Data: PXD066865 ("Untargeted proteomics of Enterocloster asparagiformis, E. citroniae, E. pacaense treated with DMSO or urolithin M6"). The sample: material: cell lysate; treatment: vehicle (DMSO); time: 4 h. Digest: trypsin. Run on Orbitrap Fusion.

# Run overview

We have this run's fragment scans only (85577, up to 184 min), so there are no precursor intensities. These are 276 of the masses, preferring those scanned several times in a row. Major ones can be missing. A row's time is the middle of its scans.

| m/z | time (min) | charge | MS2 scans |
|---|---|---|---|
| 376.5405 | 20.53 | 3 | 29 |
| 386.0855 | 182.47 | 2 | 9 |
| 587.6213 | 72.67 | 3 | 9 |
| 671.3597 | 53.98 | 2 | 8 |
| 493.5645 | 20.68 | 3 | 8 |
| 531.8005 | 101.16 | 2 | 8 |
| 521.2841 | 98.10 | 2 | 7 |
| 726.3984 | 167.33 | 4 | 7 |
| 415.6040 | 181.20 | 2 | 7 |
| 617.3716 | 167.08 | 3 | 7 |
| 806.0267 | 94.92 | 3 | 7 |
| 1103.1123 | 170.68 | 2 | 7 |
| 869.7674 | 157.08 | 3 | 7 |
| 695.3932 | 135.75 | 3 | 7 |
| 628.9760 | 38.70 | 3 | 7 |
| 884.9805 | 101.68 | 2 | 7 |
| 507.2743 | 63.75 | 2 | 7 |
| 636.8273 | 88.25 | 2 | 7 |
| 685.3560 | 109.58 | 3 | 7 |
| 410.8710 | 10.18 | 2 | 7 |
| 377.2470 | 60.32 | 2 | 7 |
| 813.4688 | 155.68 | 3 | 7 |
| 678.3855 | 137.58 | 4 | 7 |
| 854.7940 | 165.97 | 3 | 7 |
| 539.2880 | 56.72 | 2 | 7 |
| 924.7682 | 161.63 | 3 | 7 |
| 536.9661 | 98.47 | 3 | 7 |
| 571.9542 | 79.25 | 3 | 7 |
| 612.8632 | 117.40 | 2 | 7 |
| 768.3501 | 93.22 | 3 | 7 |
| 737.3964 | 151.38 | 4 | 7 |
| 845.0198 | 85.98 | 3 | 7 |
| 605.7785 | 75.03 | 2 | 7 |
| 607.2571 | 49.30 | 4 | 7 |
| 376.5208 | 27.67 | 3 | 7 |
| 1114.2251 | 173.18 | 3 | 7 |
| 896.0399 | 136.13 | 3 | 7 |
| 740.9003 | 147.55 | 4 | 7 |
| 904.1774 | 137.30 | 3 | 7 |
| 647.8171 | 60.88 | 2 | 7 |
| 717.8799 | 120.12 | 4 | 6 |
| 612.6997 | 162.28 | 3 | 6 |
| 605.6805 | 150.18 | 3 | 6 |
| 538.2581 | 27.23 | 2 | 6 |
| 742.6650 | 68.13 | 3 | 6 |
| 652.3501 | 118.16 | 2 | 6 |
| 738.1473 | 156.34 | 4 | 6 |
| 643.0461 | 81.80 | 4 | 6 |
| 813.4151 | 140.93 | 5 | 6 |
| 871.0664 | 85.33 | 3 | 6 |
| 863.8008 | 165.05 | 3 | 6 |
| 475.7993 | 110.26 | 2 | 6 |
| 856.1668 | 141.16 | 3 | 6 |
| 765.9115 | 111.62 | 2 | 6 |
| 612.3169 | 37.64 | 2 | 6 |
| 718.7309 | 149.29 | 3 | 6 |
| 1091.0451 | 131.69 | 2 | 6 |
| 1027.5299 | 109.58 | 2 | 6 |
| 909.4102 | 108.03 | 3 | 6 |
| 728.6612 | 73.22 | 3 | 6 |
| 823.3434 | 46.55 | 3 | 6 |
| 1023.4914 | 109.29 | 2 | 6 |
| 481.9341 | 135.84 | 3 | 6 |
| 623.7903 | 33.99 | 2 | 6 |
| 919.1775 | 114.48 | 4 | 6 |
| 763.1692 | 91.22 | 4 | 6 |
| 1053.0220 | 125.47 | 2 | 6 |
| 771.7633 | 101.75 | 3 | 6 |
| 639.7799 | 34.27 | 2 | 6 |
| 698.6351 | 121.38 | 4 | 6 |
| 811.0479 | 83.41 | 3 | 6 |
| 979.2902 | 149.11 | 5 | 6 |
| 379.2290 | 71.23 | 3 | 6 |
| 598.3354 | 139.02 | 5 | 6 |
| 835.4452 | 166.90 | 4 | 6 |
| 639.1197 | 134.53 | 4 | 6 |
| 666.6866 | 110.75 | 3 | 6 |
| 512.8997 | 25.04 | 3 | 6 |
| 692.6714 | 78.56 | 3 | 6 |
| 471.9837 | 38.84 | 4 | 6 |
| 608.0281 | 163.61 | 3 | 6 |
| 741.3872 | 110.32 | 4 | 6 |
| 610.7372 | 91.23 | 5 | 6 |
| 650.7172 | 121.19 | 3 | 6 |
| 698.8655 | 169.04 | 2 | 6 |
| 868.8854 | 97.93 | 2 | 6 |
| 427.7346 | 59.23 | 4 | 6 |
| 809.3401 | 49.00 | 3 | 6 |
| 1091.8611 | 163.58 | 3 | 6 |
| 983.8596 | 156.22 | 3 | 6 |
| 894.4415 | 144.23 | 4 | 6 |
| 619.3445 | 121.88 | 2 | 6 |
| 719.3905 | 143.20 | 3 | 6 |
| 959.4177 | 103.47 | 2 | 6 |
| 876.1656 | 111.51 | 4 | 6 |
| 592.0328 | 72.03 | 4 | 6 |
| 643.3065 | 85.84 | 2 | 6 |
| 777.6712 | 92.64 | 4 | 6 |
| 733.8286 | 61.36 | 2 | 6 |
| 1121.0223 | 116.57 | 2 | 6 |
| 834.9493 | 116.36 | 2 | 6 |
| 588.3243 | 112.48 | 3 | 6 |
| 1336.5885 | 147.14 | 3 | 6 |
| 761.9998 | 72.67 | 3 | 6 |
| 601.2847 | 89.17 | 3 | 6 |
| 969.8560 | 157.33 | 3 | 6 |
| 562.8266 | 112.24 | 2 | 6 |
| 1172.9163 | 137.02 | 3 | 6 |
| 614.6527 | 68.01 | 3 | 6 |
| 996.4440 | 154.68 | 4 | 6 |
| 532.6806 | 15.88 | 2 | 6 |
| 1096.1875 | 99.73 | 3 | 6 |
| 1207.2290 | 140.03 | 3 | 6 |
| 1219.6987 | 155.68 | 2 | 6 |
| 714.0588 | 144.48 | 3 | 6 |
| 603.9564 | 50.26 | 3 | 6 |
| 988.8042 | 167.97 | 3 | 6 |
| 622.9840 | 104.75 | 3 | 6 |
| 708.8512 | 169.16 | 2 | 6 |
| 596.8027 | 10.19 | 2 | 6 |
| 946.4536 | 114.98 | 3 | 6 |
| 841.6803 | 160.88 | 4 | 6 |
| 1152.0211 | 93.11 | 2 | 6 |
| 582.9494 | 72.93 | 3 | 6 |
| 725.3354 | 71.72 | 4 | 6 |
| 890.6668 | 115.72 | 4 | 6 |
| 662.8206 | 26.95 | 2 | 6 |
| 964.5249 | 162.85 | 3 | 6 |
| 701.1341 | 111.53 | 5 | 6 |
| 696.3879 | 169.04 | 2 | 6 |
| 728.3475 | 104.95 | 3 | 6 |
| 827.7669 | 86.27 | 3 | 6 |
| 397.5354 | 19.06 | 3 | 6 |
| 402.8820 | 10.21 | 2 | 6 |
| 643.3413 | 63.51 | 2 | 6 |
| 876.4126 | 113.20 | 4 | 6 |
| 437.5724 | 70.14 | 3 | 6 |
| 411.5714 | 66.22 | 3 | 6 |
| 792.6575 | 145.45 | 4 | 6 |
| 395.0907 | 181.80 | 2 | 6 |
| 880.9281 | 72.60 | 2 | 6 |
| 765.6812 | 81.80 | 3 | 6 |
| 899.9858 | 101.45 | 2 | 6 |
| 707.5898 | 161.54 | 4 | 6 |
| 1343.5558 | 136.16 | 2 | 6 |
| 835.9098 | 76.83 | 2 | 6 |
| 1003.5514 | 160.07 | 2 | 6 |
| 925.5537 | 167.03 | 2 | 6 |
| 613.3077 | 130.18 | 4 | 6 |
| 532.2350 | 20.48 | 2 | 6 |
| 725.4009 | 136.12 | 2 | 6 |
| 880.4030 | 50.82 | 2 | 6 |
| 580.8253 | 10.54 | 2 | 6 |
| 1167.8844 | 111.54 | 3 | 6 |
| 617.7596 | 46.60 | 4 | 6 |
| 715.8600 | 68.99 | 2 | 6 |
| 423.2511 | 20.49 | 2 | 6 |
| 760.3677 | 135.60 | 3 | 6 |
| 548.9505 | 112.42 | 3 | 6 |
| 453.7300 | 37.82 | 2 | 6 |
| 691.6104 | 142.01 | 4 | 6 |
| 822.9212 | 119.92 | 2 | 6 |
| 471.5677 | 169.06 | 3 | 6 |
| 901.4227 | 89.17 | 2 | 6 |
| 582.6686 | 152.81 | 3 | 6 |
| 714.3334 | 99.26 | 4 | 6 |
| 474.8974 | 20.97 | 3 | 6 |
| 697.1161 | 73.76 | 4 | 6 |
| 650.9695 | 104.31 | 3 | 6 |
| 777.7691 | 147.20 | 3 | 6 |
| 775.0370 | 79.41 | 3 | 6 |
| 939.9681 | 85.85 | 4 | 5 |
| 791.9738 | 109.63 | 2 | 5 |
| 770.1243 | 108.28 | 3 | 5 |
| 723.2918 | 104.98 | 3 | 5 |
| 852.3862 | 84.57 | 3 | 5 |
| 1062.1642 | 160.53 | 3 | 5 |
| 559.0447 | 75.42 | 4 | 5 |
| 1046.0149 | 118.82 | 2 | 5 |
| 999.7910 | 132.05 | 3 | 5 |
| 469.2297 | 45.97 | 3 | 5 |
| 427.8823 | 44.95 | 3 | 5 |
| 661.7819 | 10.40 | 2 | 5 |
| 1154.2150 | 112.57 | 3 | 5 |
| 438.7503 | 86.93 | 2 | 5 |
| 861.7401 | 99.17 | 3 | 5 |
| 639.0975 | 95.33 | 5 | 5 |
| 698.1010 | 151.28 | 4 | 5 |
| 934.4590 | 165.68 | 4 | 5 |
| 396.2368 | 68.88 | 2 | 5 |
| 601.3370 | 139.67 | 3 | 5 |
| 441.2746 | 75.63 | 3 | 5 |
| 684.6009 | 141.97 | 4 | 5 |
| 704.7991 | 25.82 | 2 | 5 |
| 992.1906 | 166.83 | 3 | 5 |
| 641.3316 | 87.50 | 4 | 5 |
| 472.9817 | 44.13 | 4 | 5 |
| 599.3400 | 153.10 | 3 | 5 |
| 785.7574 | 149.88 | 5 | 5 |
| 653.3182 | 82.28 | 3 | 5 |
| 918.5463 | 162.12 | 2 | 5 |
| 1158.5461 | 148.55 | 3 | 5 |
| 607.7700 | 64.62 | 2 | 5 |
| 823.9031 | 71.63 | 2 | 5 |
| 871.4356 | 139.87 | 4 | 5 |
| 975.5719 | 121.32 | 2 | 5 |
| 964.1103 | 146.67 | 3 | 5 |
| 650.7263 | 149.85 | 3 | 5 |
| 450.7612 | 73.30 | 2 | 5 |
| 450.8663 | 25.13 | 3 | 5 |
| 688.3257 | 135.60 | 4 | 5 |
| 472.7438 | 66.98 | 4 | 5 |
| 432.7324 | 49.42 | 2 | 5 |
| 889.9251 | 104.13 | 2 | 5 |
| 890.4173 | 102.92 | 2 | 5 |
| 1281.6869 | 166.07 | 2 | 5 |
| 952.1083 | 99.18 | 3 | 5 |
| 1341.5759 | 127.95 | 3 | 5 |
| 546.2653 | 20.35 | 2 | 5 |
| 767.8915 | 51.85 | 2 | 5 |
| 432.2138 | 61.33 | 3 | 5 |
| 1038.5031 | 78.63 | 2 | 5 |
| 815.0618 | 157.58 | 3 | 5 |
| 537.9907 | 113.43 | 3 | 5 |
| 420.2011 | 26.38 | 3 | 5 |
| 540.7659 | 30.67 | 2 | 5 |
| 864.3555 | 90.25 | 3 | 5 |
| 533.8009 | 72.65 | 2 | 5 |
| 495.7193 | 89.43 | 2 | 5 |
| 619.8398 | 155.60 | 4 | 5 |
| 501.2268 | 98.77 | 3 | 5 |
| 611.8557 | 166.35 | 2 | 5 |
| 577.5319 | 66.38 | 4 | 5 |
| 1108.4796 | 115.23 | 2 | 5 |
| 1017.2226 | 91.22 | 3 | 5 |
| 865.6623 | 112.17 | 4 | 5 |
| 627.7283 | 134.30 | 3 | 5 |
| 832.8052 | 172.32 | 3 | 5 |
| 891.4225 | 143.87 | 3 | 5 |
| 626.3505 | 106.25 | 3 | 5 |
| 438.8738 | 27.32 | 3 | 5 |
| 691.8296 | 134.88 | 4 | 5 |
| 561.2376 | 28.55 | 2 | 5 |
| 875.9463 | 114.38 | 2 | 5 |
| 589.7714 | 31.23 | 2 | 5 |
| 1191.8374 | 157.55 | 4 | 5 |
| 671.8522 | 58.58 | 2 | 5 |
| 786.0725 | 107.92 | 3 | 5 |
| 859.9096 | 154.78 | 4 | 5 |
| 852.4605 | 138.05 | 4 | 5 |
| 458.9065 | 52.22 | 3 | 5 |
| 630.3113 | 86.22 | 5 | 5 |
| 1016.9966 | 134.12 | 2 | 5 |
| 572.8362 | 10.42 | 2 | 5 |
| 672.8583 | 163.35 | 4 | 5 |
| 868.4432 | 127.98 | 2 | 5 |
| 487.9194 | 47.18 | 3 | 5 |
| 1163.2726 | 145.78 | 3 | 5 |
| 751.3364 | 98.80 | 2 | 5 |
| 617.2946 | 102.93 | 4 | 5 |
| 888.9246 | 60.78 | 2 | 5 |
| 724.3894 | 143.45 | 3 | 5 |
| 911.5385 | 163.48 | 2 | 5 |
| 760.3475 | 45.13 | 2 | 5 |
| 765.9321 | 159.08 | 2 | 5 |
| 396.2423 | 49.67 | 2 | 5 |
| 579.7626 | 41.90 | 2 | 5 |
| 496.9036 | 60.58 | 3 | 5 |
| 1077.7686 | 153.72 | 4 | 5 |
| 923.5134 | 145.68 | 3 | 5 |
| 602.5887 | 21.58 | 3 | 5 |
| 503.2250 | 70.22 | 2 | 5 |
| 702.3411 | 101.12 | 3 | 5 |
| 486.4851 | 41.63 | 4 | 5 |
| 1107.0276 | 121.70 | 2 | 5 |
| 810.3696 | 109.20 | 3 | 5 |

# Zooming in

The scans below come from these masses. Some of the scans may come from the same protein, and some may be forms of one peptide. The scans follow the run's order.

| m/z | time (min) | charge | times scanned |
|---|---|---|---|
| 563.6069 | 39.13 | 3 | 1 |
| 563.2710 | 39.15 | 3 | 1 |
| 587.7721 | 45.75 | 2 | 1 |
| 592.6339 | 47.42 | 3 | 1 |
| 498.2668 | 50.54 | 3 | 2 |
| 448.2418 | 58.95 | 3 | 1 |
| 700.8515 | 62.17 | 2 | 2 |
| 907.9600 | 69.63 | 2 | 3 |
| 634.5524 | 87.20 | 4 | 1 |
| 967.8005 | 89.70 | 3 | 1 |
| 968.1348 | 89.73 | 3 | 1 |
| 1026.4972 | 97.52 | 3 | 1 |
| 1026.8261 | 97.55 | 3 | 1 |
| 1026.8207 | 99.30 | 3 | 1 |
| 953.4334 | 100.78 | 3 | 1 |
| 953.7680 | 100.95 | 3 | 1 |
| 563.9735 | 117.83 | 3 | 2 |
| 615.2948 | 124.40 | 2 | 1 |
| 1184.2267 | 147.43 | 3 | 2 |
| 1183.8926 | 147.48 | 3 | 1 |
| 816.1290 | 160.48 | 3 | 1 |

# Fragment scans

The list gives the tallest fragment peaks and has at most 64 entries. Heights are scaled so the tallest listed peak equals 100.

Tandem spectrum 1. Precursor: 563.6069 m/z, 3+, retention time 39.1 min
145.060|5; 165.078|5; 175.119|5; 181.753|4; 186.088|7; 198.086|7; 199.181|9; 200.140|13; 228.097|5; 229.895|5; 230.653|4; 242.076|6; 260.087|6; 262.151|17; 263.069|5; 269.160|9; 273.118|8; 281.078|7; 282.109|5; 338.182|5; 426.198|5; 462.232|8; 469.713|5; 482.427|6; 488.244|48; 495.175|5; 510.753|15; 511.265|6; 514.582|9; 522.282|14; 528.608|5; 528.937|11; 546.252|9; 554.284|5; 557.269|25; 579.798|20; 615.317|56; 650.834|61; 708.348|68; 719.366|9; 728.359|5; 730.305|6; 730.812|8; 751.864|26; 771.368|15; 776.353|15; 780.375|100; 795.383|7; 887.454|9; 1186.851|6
Peptide call: GAGSDAADRPAGVTAESR isolated at M+1
Certainty: secure, 99%
Source protein: MutL C-terminal dimerization domain protein (CLOSTASPAR_06089, C0D9Y9, [Clostridium] asparagiforme)
Interpreted peaks: {"int(GS)": 145.060, "y1": 175.119, "b3": 186.088, "int(GSD-H2O)": 242.076, "int(GSD)": 260.087, "y2": 262.151, "b4": 273.118, "y4": 462.232, "y10++": 522.282, "y5-NH3": 546.252, "parent-H2O+++": 557.269, "y11++": 579.798, "y12++": 615.317, "y13++": 650.834, "y14++": 708.348, "y7": 719.366, "y15++": 751.864, "y16-H2O++": 771.368, "y16++": 780.375, "y9": 887.454}

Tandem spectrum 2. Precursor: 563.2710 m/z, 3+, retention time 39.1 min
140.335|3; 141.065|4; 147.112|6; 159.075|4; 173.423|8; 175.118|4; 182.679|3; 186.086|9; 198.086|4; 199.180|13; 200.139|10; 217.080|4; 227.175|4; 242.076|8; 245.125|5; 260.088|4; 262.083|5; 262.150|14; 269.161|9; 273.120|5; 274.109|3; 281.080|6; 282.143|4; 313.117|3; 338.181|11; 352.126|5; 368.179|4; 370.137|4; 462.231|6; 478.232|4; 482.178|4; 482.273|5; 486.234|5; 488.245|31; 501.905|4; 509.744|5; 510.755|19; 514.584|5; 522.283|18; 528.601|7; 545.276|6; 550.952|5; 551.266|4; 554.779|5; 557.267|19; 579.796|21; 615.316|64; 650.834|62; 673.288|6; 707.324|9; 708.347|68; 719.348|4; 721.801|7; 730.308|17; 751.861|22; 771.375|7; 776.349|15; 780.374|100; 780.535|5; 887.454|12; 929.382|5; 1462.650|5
Peptide call: GAGSDAADRPAGVTAESR
Certainty: secure, 99%
Source protein: MutL C-terminal dimerization domain protein (CLOSTASPAR_06089, C0D9Y9, [Clostridium] asparagiforme)
Interpreted peaks: {"y1": 175.118, "b3": 186.086, "int(ES)": 217.080, "int(GSD-H2O)": 242.076, "y2-NH3": 245.125, "int(GSD)": 260.088, "y2": 262.150, "b4": 273.120, "y5++": 282.143, "b5-H2O": 370.137, "y4": 462.231, "y10++": 522.283, "parent-H2O+++": 557.267, "y11++": 579.796, "y12++": 615.316, "y13++": 650.834, "y14++": 708.347, "y15++": 751.861, "y16-H2O++": 771.375, "y16++": 780.374, "y9": 887.454}

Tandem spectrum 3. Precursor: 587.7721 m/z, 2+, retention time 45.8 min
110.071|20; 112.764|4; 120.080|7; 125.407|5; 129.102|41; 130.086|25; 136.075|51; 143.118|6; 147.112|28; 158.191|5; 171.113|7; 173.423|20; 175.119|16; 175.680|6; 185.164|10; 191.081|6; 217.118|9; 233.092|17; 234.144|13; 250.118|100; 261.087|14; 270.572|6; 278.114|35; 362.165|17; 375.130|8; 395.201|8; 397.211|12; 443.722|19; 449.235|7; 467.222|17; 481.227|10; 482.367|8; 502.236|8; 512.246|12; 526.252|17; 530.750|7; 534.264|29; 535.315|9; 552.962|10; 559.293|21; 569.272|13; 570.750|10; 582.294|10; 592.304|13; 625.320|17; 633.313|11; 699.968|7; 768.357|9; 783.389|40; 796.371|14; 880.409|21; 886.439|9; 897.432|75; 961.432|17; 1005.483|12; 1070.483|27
Peptide call: NYNGTVEYSK
Certainty: secure, 99%
Source protein: HicB family protein (CLOSTASPAR_05770, C0D921, [Clostridium] asparagiforme)
Interpreted peaks: {"y1-H2O": 129.102, "y1-NH3": 130.086, "imm(Y)": 136.075, "y1": 147.112, "y2-NH3": 217.118, "y2": 234.144, "a2": 250.118, "b2-NH3": 261.087, "b2": 278.114, "b3-NH3": 375.130, "y3": 397.211, "y4": 526.252, "y9++": 530.750, "y5": 625.320, "y7": 783.389, "y8-NH3": 880.409, "y8": 897.432}

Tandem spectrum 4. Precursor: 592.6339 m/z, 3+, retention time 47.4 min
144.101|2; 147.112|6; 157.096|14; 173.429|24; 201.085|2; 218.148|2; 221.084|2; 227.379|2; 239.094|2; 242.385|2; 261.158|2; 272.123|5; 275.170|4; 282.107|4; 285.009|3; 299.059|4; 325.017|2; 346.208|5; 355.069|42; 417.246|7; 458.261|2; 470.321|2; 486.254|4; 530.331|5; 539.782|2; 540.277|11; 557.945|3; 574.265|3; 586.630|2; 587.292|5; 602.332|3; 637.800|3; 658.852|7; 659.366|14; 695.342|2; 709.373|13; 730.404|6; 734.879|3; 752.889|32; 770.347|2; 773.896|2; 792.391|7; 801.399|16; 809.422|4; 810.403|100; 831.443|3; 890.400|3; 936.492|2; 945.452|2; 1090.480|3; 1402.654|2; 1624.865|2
Peptide call: GVDSTNRTNTAELAAGAK
Certainty: secure, 99%
Source protein: SufD family Fe-S cluster assembly protein (WMQ36_14635, A0ABV1D885, Enterocloster hominis)
Interpreted peaks: {"y1": 147.112, "b2": 157.096, "int(AE)": 201.085, "y2": 218.148, "b3": 272.123, "y3": 275.170, "y4": 346.208, "y5": 417.246, "y6": 530.331, "parent-H2O+++": 586.630, "y13++": 658.852, "y7": 659.366, "y14++": 709.373, "y8": 730.404, "y15++": 752.889, "y16-H2O++": 801.399, "y16++": 810.403, "y9": 831.443, "b9": 945.452}

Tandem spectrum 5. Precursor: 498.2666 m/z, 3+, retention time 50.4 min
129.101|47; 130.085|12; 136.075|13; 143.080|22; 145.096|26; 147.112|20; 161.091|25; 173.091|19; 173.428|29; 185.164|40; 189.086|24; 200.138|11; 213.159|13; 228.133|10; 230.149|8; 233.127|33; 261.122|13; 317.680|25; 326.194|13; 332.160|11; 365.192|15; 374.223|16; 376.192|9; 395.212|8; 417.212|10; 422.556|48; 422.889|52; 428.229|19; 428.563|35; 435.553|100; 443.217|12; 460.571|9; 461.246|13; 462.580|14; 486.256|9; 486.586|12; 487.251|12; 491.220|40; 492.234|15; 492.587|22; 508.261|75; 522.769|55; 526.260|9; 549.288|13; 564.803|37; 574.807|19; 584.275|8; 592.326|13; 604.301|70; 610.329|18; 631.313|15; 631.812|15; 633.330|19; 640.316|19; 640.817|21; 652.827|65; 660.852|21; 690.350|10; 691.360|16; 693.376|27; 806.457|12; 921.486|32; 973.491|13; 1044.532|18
Peptide call: ATTANIDITTKTDK
Certainty: secure, 99%
Source protein: SufD family Fe-S cluster assembly protein (WMQ36_14635, A0ABV1D885, Enterocloster hominis)
Interpreted peaks: {"y1-H2O": 129.101, "y1-NH3": 130.085, "a2": 145.096, "y1": 147.112, "b2": 173.091, "y8++": 461.246, "parent-NH3+++": 492.587, "y10++": 574.807, "y5": 592.326, "y11++": 610.329, "y12++": 660.852, "y6": 693.376, "y7": 806.457, "y8": 921.486}

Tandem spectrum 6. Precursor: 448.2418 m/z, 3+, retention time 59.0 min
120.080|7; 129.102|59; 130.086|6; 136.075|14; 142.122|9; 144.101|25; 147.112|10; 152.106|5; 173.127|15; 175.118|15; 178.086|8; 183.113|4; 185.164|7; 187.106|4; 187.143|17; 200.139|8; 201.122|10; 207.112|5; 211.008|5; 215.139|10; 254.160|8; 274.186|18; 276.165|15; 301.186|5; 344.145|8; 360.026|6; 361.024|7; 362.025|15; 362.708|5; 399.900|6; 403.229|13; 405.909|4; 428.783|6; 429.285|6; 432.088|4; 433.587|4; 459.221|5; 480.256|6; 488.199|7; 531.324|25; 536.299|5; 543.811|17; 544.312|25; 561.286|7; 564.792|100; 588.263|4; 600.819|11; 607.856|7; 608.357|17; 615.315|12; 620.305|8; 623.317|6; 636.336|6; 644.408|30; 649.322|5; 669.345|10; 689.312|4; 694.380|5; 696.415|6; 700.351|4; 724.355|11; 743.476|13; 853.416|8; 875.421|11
Peptide call: LTPRPEPFETR
Certainty: probable, 85%
Source protein: MutL C-terminal dimerization domain protein (CLOSTASPAR_06089, C0D9Y9, [Clostridium] asparagiforme)
Interpreted peaks: {"imm(F)": 120.080, "y1": 175.118, "a2": 187.143, "b2": 215.139, "y2": 276.165, "int(PRPE)": 480.256, "y9++": 564.792, "y10++": 615.315, "y5": 649.322, "b6": 694.380, "y7": 875.421}

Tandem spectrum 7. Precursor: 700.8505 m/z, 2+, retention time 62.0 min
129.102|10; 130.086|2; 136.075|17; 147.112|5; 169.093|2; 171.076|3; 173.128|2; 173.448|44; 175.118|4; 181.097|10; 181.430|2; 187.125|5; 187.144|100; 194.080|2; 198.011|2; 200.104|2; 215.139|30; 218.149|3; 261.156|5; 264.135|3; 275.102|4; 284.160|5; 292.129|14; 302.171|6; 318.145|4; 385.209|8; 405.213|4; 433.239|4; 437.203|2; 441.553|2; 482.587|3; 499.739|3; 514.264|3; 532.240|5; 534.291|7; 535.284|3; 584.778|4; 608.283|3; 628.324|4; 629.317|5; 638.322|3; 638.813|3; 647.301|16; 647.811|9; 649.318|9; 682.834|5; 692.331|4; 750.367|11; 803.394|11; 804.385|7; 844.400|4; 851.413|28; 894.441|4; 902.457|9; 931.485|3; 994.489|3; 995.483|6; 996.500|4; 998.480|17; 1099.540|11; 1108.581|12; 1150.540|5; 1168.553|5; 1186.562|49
Peptide call: TISTFTTDTTANK
Certainty: secure, 99%
Source protein: G5 domain protein (CLOSTASPAR_03274, C0D1Y5, [Clostridium] asparagiforme)
Interpreted peaks: {"y1-H2O": 129.102, "y1-NH3": 130.086, "y1": 147.112, "a2": 187.144, "b2": 215.139, "y2": 261.156, "b3-H2O": 284.160, "b3": 302.171, "b4-H2O": 385.209, "y4": 433.239, "int(STFT)": 437.203, "y9++": 499.739, "y5": 534.291, "y11-H2O++": 584.778, "y6": 649.318, "parent-NH3++": 692.331, "y7": 750.367, "y8": 851.413, "y9": 998.480, "y10": 1099.540, "y11-H2O": 1168.553, "y11": 1186.562}

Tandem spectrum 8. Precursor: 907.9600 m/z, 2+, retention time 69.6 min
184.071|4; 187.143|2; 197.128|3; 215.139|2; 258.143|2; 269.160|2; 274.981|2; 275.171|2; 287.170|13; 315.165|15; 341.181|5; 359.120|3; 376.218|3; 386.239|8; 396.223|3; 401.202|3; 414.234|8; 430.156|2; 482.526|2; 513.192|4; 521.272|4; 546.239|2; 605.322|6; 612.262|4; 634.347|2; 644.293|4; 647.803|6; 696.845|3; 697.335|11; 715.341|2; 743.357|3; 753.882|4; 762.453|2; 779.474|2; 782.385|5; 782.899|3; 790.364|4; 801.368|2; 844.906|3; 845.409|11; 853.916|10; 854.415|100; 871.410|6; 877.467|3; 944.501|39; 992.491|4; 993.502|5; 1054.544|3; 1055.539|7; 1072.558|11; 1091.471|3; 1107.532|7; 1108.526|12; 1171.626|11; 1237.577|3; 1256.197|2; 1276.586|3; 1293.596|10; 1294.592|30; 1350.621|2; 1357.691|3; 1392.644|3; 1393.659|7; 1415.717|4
Peptide call: ITADGGEVQPEITQASAK
Certainty: probable, 90%
Source protein: G5 domain protein (CLOSTASPAR_03274, C0D1Y5, [Clostridium] asparagiforme)
Interpreted peaks: {"a2": 187.143, "b2-H2O": 197.128, "b2": 215.139, "y3-H2O": 287.170, "int(DGGE)": 359.120, "y4": 376.218, "b4": 401.202, "int(ITQA)": 414.234, "y6": 605.322, "b7": 644.293, "b8": 743.357, "b9": 871.410, "y9": 944.501, "y10-H2O": 1054.544, "y10-NH3": 1055.539, "y10": 1072.558, "y11": 1171.626, "y13": 1357.691}

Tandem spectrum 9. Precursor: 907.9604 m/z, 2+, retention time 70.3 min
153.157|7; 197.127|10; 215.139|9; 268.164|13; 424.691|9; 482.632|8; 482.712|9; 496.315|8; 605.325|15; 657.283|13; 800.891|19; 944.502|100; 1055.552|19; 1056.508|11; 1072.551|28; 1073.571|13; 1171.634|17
Same precursor as scan 8. Recurring here: that scan's b2, y6, y9, y10 and y11.
Peptide call: ITADGGEVQPEITQASAK
Certainty: probable, 90%
Source protein: G5 domain protein (CLOSTASPAR_03274, C0D1Y5, [Clostridium] asparagiforme)
Interpreted peaks: {"b2-H2O": 197.127, "b2": 215.139, "b3-H2O": 268.164, "y6": 605.325, "y16++": 800.891, "y9": 944.502, "y10": 1072.551, "y11": 1171.634}

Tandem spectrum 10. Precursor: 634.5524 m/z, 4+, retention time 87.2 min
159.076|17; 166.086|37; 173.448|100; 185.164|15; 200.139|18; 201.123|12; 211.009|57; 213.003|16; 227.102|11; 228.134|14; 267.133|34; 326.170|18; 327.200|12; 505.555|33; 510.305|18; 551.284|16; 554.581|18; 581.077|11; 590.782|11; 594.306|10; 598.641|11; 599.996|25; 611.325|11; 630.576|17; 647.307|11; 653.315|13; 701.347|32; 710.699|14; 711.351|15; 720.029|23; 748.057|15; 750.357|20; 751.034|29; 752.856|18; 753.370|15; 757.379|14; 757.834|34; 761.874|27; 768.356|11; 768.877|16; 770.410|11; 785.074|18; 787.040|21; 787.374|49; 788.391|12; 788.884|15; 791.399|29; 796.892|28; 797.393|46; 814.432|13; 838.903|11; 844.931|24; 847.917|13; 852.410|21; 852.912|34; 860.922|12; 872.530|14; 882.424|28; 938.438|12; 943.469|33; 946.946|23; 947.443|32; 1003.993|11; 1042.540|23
Peptide call: SAQN[+0.9840]GAIESYDKEKDTFVFAGEK
Certainty: favoured, 65%
Source protein: G5 domain protein (CLOSTASPAR_03274, C0D1Y5, [Clostridium] asparagiforme), if the peptide is right
Interpreted peaks: {"b2": 159.076, "y5": 551.284, "y20+++": 750.357, "y13++": 757.379, "y14++": 838.903, "y15++": 882.424, "y16-NH3++": 938.438, "y16++": 946.946, "y16++ M+1": 947.443}

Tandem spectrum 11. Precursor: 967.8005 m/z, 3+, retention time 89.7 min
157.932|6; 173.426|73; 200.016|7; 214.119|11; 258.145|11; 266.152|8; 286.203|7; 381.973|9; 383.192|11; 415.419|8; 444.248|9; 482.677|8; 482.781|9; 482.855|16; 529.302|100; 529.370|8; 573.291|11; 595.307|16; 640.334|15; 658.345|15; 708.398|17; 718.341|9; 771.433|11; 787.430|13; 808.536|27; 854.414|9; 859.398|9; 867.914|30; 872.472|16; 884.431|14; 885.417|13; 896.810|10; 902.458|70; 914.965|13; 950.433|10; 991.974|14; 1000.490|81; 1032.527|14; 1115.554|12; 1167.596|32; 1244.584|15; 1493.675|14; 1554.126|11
Peptide call: SEKVETLDPPAPTYEEDQTLEPGVEK
Certainty: probable, 90%
Source protein: G5 domain protein (CLOSTASPAR_03274, C0D1Y5, [Clostridium] asparagiforme)
Interpreted peaks: {"y2-H2O": 258.145, "int(PPA)": 266.152, "int(EPGV)": 383.192, "b4": 444.248, "y5": 529.302, "b5": 573.291, "y6-H2O": 640.334, "y6": 658.345, "y7": 771.433, "b7": 787.430, "y15-NH3++": 859.398, "y15++": 867.914, "y8": 872.472, "b8-H2O": 884.431, "b8-NH3": 885.417, "b8": 902.458, "y18-NH3++": 991.974, "y18++": 1000.490, "y10": 1115.554, "b11": 1167.596, "y11": 1244.584}

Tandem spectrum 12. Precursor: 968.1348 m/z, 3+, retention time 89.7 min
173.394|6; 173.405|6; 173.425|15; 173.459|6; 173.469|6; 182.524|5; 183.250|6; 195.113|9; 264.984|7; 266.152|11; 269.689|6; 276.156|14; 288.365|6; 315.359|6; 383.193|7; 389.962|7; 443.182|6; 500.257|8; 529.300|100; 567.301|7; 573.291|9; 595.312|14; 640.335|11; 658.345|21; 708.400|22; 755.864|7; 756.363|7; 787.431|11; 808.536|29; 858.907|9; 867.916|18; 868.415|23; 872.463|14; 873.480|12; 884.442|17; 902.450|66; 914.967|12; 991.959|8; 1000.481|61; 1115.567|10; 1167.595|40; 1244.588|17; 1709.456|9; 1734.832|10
Peptide call: SEKVETLDPPAPTYEEDQTLEPGVEK isolated at M+1
Certainty: probable, 90%
Source protein: G5 domain protein (CLOSTASPAR_03274, C0D1Y5, [Clostridium] asparagiforme)
Interpreted peaks: {"int(PP)": 195.113, "int(PPA)": 266.152, "y2": 276.156, "int(EPGV)": 383.193, "b9++": 500.257, "y5": 529.300, "b5": 573.291, "y6-H2O": 640.335, "y6": 658.345, "b14-NH3++": 756.363, "b7": 787.431, "y15-H2O++": 858.907, "y15++": 867.916, "y15++ M+1": 868.415, "b8-H2O": 884.442, "b8": 902.450, "y18-NH3++": 991.959, "y18++": 1000.481, "y10": 1115.567, "b11": 1167.595, "y15": 1734.832}

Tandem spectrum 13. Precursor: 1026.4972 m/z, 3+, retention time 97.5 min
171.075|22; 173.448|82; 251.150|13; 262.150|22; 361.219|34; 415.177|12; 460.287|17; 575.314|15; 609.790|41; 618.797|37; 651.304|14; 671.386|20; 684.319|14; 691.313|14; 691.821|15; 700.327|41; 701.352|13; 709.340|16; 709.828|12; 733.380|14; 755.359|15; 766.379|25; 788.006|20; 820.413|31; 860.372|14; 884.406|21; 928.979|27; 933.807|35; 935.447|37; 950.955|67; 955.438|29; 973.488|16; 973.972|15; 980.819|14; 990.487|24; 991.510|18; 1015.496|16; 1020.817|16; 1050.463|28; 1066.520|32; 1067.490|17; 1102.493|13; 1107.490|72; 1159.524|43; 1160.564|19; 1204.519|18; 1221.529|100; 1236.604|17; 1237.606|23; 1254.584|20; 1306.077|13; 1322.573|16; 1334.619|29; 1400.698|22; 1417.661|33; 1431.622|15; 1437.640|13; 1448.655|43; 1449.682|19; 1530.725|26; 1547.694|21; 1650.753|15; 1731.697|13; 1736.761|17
Peptide call: LLTHGTQDAESTYIVNLNGDDSSADVVSR
Certainty: secure, 99%
Source protein: SufD family Fe-S cluster assembly protein (WMQ36_14635, A0ABV1D885, Enterocloster hominis)
Interpreted peaks: {"y2": 262.150, "y3": 361.219, "y4": 460.287, "y5": 575.314, "b12-H2O++": 618.797, "b13-H2O++": 700.327, "b13++": 709.340, "y7": 733.380, "y8": 820.413, "b17++": 928.979, "y9": 935.447, "parent-NH3+++": 1020.817, "y10": 1050.463, "b10": 1066.520, "y11": 1107.490, "y12-NH3": 1204.519, "y12": 1221.529, "b12-H2O": 1236.604, "b12-H2O M+1": 1237.606, "b12": 1254.584, "y13": 1334.619, "b13": 1417.661, "y14-NH3": 1431.622, "y14": 1448.655, "b14": 1530.725}

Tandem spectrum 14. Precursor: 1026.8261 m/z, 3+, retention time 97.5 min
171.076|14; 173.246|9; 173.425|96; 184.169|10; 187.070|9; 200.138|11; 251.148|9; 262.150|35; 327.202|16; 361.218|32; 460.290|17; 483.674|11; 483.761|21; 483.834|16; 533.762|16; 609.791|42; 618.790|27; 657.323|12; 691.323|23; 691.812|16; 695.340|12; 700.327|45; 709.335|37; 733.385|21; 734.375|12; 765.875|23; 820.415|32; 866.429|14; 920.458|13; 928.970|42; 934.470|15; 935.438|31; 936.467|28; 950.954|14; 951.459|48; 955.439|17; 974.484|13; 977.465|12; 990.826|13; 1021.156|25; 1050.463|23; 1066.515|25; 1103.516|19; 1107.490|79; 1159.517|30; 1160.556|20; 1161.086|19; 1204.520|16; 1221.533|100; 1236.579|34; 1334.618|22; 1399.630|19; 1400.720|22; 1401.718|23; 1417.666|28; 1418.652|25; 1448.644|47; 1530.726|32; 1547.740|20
Peptide call: LLTHGTQDAESTYIVNLNGDDSSADVVSR isolated at M+1
Certainty: secure, 99%
Source protein: SufD family Fe-S cluster assembly protein (WMQ36_14635, A0ABV1D885, Enterocloster hominis)
Interpreted peaks: {"int(DA)": 187.070, "y2": 262.150, "int(IVN)": 327.202, "y3": 361.218, "y4": 460.290, "b10++": 533.762, "b12-H2O++": 618.790, "b13-H2O++": 700.327, "b13++": 709.335, "y7": 733.385, "b7-NH3": 734.375, "b14++": 765.875, "y8": 820.415, "b8": 866.429, "b9-NH3": 920.458, "b17++": 928.970, "y9": 935.438, "y10": 1050.463, "b10": 1066.515, "y11": 1107.490, "y12-NH3": 1204.520, "y12": 1221.533, "b12-H2O": 1236.579, "y13": 1334.618, "b13-H2O": 1399.630, "b13": 1417.666, "y14": 1448.644, "b14": 1530.726, "y15": 1547.740}

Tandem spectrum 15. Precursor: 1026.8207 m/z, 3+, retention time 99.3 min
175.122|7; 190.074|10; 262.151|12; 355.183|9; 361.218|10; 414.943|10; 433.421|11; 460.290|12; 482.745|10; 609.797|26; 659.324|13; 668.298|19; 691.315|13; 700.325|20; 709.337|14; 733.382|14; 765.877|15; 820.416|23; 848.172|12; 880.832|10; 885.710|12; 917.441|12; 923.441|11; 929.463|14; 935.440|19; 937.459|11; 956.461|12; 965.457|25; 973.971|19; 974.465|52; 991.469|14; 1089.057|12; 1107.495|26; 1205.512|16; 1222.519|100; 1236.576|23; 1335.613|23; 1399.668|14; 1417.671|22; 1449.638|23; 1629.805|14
Relative to scan 13, the neutral mass is about 0.97 Da heavier. The peaks in common include scan 13's b13++, y2, y3, y4, y7, y8, y9 and y11. Moved by the same mass: that scan's y12 to 1222.519, y13 to 1335.613, y14 to 1449.638.
Peptide call: LLTHGTQDAESTYIVNLN[+0.9840]GDDSSADVVSR
Certainty: secure, 99%
Source protein: SufD family Fe-S cluster assembly protein (WMQ36_14635, A0ABV1D885, Enterocloster hominis)
Interpreted peaks: {"y1": 175.122, "y2": 262.151, "y3": 361.218, "y4": 460.290, "y13++": 668.298, "b13-H2O++": 700.325, "b13++": 709.337, "y7": 733.382, "b14++": 765.877, "y8": 820.416, "y9-H2O": 917.441, "y9": 935.440, "b9": 937.459, "y11": 1107.495, "y12-NH3": 1205.512, "y12": 1222.519, "b12-H2O": 1236.576, "y13": 1335.613, "b13-H2O": 1399.668, "b13": 1417.671, "y14": 1449.638, "b15": 1629.805}

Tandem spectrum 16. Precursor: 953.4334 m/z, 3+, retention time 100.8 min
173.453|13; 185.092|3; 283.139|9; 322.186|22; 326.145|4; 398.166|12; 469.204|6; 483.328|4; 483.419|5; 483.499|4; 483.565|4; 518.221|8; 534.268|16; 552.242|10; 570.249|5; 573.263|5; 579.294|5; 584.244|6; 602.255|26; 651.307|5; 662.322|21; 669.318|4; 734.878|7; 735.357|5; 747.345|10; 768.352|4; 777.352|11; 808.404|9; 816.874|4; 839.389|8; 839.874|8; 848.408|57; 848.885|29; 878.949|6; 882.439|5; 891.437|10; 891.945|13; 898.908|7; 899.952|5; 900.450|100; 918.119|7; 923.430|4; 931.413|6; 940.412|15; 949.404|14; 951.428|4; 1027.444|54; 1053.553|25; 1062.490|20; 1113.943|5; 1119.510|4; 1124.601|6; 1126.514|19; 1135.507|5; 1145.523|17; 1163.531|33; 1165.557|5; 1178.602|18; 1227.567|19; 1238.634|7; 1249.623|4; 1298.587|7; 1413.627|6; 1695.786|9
Peptide call: SHTFEPSYITPGQDATVSYDQPDFR
Certainty: secure, 99%
Source protein: G5 domain protein (CLOSTASPAR_03274, C0D1Y5, [Clostridium] asparagiforme)
Interpreted peaks: {"int(PS)": 185.092, "int(PGQ)": 283.139, "y2": 322.186, "b3": 326.145, "int(PGQD)": 398.166, "int(PGQDA)": 469.204, "y4": 534.268, "int(PGQDAT)": 570.249, "b10-H2O++": 573.263, "b5-H2O": 584.244, "b5": 602.255, "y5": 662.322, "y6": 777.352, "y15-NH3++": 839.874, "y16++": 898.908, "y7": 940.412, "b8": 949.404, "b18-NH3++": 951.428, "y8": 1027.444, "b9": 1062.490, "y9": 1126.514, "b10-H2O": 1145.523, "b10": 1163.531, "y10": 1227.567, "y11": 1298.587, "y12": 1413.627}

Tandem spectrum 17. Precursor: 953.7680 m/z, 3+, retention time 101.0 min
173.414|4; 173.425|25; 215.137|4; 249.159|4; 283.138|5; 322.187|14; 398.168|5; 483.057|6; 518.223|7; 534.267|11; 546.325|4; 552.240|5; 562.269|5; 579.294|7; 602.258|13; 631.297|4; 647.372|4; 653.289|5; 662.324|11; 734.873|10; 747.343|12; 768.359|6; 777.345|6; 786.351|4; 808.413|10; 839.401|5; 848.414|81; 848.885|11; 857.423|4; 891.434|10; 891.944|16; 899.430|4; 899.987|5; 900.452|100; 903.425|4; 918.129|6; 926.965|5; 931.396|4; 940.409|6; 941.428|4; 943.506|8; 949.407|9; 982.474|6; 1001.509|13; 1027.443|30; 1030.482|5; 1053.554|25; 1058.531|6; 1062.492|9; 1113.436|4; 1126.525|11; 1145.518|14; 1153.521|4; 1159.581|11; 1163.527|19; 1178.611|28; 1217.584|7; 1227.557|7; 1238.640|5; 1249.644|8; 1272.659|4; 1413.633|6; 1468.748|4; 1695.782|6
Peptide call: SHTFEPSYITPGQDATVSYDQPDFR isolated at M+1
Certainty: secure, 98%
Source protein: G5 domain protein (CLOSTASPAR_03274, C0D1Y5, [Clostridium] asparagiforme)
Interpreted peaks: {"int(PGQ)": 283.138, "y2": 322.187, "int(PGQD)": 398.168, "y4": 534.267, "b5": 602.258, "y5": 662.324, "y6": 777.345, "b7": 786.351, "b8-H2O": 931.396, "y7": 940.409, "b8": 949.407, "y8": 1027.443, "b9": 1062.492, "y9": 1126.525, "b10-H2O": 1145.518, "b10": 1163.527, "y10": 1227.557, "y12": 1413.633, "y15": 1695.782}

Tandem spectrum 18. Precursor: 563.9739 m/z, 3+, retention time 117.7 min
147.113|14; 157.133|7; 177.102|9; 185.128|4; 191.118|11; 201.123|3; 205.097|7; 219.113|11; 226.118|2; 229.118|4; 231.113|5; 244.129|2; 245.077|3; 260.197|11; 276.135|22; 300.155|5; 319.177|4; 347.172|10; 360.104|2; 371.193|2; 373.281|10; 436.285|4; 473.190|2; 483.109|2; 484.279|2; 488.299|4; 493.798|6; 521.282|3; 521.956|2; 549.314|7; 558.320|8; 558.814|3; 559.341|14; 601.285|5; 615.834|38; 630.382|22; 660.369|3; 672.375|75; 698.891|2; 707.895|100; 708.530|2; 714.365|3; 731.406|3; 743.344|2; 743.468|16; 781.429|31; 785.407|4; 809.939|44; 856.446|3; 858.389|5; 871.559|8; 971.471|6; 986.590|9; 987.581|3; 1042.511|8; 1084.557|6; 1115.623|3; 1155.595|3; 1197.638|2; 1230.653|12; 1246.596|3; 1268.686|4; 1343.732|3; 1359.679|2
Peptide call: AGFAIDEDKLAADILK
Certainty: secure, 99%
Source protein: G5 domain protein (CLOSTASPAR_03274, C0D1Y5, [Clostridium] asparagiforme)
Interpreted peaks: {"y1": 147.113, "int(AI-CO)": 157.133, "int(GF-CO)": 177.102, "int(AI)": 185.128, "int(FA-CO)": 191.118, "int(ID-CO)": 201.123, "int(GF)": 205.097, "int(FA)": 219.113, "int(ID)": 229.118, "int(DK)": 244.129, "int(DE)": 245.077, "y2": 260.197, "b3": 276.135, "int(AID)": 300.155, "a4": 319.177, "b4": 347.172, "int(DED)": 360.104, "int(LAAD)": 371.193, "y3": 373.281, "y8++": 436.285, "int(IDED)": 473.190, "y9++": 493.798, "y10-H2O++": 549.314, "y10++": 558.320, "y5": 559.341, "y11++": 615.834, "y6": 630.382, "y12++": 672.375, "y13-H2O++": 698.891, "y13++": 707.895, "y7": 743.468, "y14++": 781.429, "y15++": 809.939, "y8": 871.559, "y9": 986.590, "y10": 1115.623, "y11": 1230.653, "y12": 1343.732}

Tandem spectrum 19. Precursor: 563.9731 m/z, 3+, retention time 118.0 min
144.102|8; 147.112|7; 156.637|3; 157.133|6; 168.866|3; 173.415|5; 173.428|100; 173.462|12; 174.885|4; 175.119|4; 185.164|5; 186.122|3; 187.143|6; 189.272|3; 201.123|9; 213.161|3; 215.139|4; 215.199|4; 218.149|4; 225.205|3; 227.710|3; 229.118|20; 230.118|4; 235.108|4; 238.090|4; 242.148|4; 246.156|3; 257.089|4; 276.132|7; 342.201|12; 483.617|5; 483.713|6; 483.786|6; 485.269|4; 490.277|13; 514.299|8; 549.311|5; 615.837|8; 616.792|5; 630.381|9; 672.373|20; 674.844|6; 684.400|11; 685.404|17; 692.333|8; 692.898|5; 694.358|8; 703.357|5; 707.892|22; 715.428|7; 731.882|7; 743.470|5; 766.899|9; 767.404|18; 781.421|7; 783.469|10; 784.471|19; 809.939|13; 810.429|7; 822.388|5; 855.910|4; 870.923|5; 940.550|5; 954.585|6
Same precursor as scan 18 and at about the same time. Shared peaks include that scan's y1, y6, y7, y11++, y12++, y13++, y14++ and y15++.
Peptide call: AGFAIDEDKLAADILK
Certainty: secure, 99%
Source protein: G5 domain protein (CLOSTASPAR_03274, C0D1Y5, [Clostridium] asparagiforme)
Interpreted peaks: {"y1": 147.112, "y3++": 187.143, "b3": 276.132, "y10-H2O++": 549.311, "y11++": 615.837, "y6": 630.381, "y12++": 672.373, "y13++": 707.892, "y7": 743.470, "y14++": 781.421, "y15++": 809.939}

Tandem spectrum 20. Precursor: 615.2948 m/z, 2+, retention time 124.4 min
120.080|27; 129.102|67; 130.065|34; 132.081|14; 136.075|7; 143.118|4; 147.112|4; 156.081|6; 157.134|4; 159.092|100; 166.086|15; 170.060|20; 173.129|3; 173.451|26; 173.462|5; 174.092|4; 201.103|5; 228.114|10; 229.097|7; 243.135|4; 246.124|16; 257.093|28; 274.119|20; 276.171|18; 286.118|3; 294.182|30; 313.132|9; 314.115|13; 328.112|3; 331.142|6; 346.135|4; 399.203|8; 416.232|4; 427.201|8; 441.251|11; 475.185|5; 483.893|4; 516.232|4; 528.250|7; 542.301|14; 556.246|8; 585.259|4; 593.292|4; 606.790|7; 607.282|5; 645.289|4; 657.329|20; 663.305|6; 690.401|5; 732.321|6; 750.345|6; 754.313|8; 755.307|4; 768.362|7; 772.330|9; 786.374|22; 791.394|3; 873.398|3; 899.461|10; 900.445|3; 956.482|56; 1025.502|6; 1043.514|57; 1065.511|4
Peptide call: WSGLEDTFKF
Certainty: secure, 99%
Source protein: dTDP-4-dehydrorhamnose 3,5-epimerase (rfbC, A0A3E2VS65, Enterocloster citroniae)
Interpreted peaks: {"imm(F)": 120.080, "imm(W)": 159.092, "y1": 166.086, "int(LE)": 243.135, "a2": 246.124, "b2": 274.119, "y2-H2O": 276.171, "y2": 294.182, "b3-H2O": 313.132, "b3": 331.142, "y3": 441.251, "y4": 542.301, "parent-NH3++": 606.790, "y5": 657.329, "y6-H2O": 768.362, "y6": 786.374, "y7": 899.461, "y8": 956.482, "y9-H2O": 1025.502, "y9": 1043.514}

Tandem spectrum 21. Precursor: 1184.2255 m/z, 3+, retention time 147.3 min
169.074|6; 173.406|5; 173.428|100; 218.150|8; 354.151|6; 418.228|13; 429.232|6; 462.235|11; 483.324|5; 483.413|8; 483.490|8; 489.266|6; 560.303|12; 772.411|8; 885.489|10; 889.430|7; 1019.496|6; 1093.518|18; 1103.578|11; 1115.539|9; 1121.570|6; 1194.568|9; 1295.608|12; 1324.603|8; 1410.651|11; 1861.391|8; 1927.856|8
Peptide call: IDSLLTEIYSGEPQETYSLDTTGFEEAAAAEAK isolated at M+1
Certainty: probable, 90%
Source protein: G5 domain protein (CLOSTASPAR_03274, C0D1Y5, [Clostridium] asparagiforme)
Interpreted peaks: {"y2": 218.150, "y4": 418.228, "b4": 429.232, "y5": 489.266, "y6": 560.303, "b7": 772.411, "b8": 885.489, "y9": 889.430, "y11": 1093.518, "y12": 1194.568, "y13": 1295.608, "y25-NH3++": 1324.603, "y14": 1410.651}

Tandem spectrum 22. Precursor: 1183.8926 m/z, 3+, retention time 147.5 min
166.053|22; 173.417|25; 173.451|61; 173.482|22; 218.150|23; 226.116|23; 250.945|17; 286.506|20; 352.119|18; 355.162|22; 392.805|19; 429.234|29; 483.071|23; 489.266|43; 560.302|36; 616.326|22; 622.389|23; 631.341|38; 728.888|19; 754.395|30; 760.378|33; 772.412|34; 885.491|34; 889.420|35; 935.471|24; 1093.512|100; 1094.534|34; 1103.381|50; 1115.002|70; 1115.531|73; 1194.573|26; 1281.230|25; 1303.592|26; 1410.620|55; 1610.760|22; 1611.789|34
Peptide call: IDSLLTEIYSGEPQETYSLDTTGFEEAAAAEAK
Certainty: probable, 90%
Source protein: G5 domain protein (CLOSTASPAR_03274, C0D1Y5, [Clostridium] asparagiforme)
Interpreted peaks: {"y2": 218.150, "int(PQ)": 226.116, "int(EPQ)": 355.162, "b4": 429.234, "y5": 489.266, "y6": 560.302, "y7": 631.341, "b7-H2O": 754.395, "y8": 760.378, "b7": 772.412, "b8": 885.491, "y9": 889.420, "y11": 1093.512, "y21++": 1115.002, "y12": 1194.573, "y14": 1410.620, "y16": 1610.760}

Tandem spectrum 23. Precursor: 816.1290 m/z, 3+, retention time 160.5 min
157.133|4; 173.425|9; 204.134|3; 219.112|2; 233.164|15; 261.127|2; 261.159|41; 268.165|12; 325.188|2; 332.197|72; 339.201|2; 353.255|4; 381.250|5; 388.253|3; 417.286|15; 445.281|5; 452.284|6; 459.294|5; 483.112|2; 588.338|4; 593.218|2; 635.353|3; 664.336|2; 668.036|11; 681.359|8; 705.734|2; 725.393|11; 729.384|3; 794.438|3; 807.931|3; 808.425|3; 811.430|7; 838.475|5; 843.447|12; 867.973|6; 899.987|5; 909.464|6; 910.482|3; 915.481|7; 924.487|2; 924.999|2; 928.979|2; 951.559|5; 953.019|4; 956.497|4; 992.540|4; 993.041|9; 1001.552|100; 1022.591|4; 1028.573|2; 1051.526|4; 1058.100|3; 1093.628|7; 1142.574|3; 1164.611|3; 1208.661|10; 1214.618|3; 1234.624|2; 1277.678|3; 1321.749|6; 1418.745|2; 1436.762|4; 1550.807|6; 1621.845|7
Peptide call: IFAIPGLIANDIDAALIHEAAIGK
Certainty: secure, 99%
Source protein: SufD family Fe-S cluster assembly protein (WMQ36_14635, A0ABV1D885, Enterocloster hominis)
Interpreted peaks: {"y2": 204.134, "int(FA)": 219.112, "a2": 233.164, "b2": 261.159, "int(IPG)": 268.165, "b3": 332.197, "int(AIPG)": 339.201, "int(IPGL)": 381.250, "y4": 388.253, "a4": 417.286, "b4": 445.281, "int(PGLIA)": 452.284, "y5": 459.294, "y6": 588.338, "y21+++": 705.734, "y7": 725.393, "y16++": 811.430, "y8": 838.475, "y17++": 867.973, "y9": 951.559, "y19++": 953.019, "y20-H2O++": 992.540, "y20-NH3++": 993.041, "y20++": 1001.552, "y10": 1022.591, "y21++": 1058.100, "y11": 1093.628, "y12": 1208.661, "y13": 1321.749, "y14-H2O": 1418.745, "y14": 1436.762, "y15": 1550.807, "y16": 1621.845}

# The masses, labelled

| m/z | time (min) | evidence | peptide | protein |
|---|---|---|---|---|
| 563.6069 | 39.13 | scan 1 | GAGSDAADRPAGVTAESR isolated at M+1 | MutL C-terminal dimerization domain protein (C0D9Y9) |
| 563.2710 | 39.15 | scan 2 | GAGSDAADRPAGVTAESR | MutL C-terminal dimerization domain protein (C0D9Y9) |
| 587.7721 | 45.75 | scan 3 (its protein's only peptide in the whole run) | NYNGTVEYSK | HicB family protein (C0D921) (rests on one peptide) |
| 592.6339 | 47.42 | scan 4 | GVDSTNRTNTAELAAGAK | SufD family Fe-S cluster assembly protein (A0ABV1D885) |
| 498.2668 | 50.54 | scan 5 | ATTANIDITTKTDK | SufD family Fe-S cluster assembly protein (A0ABV1D885) |
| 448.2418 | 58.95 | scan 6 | LTPRPEPFETR | MutL C-terminal dimerization domain protein (C0D9Y9) |
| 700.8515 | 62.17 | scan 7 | TISTFTTDTTANK | G5 domain protein (C0D1Y5) |
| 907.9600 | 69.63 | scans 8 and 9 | ITADGGEVQPEITQASAK | G5 domain protein (C0D1Y5) |
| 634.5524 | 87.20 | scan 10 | SAQN[+0.9840]GAIESYDKEKDTFVFAGEK (uncertain) | G5 domain protein (C0D1Y5), if the peptide is right |
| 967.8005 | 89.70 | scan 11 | SEKVETLDPPAPTYEEDQTLEPGVEK | G5 domain protein (C0D1Y5) |
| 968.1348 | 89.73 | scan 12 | SEKVETLDPPAPTYEEDQTLEPGVEK isolated at M+1 | G5 domain protein (C0D1Y5) |
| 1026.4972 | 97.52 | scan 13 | LLTHGTQDAESTYIVNLNGDDSSADVVSR | SufD family Fe-S cluster assembly protein (A0ABV1D885) |
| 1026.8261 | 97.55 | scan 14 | LLTHGTQDAESTYIVNLNGDDSSADVVSR isolated at M+1 | SufD family Fe-S cluster assembly protein (A0ABV1D885) |
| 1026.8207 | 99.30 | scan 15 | LLTHGTQDAESTYIVNLN[+0.9840]GDDSSADVVSR | SufD family Fe-S cluster assembly protein (A0ABV1D885) |
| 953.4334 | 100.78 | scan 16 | SHTFEPSYITPGQDATVSYDQPDFR | G5 domain protein (C0D1Y5) |
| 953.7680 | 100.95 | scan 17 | SHTFEPSYITPGQDATVSYDQPDFR isolated at M+1 | G5 domain protein (C0D1Y5) |
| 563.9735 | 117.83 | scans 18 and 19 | AGFAIDEDKLAADILK | G5 domain protein (C0D1Y5) |
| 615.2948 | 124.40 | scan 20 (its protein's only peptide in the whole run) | WSGLEDTFKF | rfbC (rests on one peptide) |
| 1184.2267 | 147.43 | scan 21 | IDSLLTEIYSGEPQETYSLDTTGFEEAAAAEAK isolated at M+1 | G5 domain protein (C0D1Y5) |
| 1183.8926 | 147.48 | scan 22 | IDSLLTEIYSGEPQETYSLDTTGFEEAAAAEAK | G5 domain protein (C0D1Y5) |
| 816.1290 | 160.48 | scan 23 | IFAIPGLIANDIDAALIHEAAIGK | SufD family Fe-S cluster assembly protein (A0ABV1D885) |

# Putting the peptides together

- Scans 1, 2 and 6: 2 peptides of MutL C-terminal dimerization domain protein (CLOSTASPAR_06089, C0D9Y9, [Clostridium] asparagiforme). These scans cover residues 27-37 and 150-167 of its 413 residues.
- Scans 4, 5, 13, 14, 15 and 23: 4 peptides of SufD family Fe-S cluster assembly protein (WMQ36_14635, A0ABV1D885, Enterocloster hominis). These scans cover residues 36-49, 165-182, 189-217 and 254-277 of its 306 residues.
- Scans 7, 8, 9, 11, 12, 16, 17, 18, 19, 21 and 22: 6 peptides of G5 domain protein (CLOSTASPAR_03274, C0D1Y5, [Clostridium] asparagiforme). These scans cover residues 89-121, 153-168, 179-196, 201-213, 294-318 and 358-383 of its 522 residues. Scan 10 may belong here too.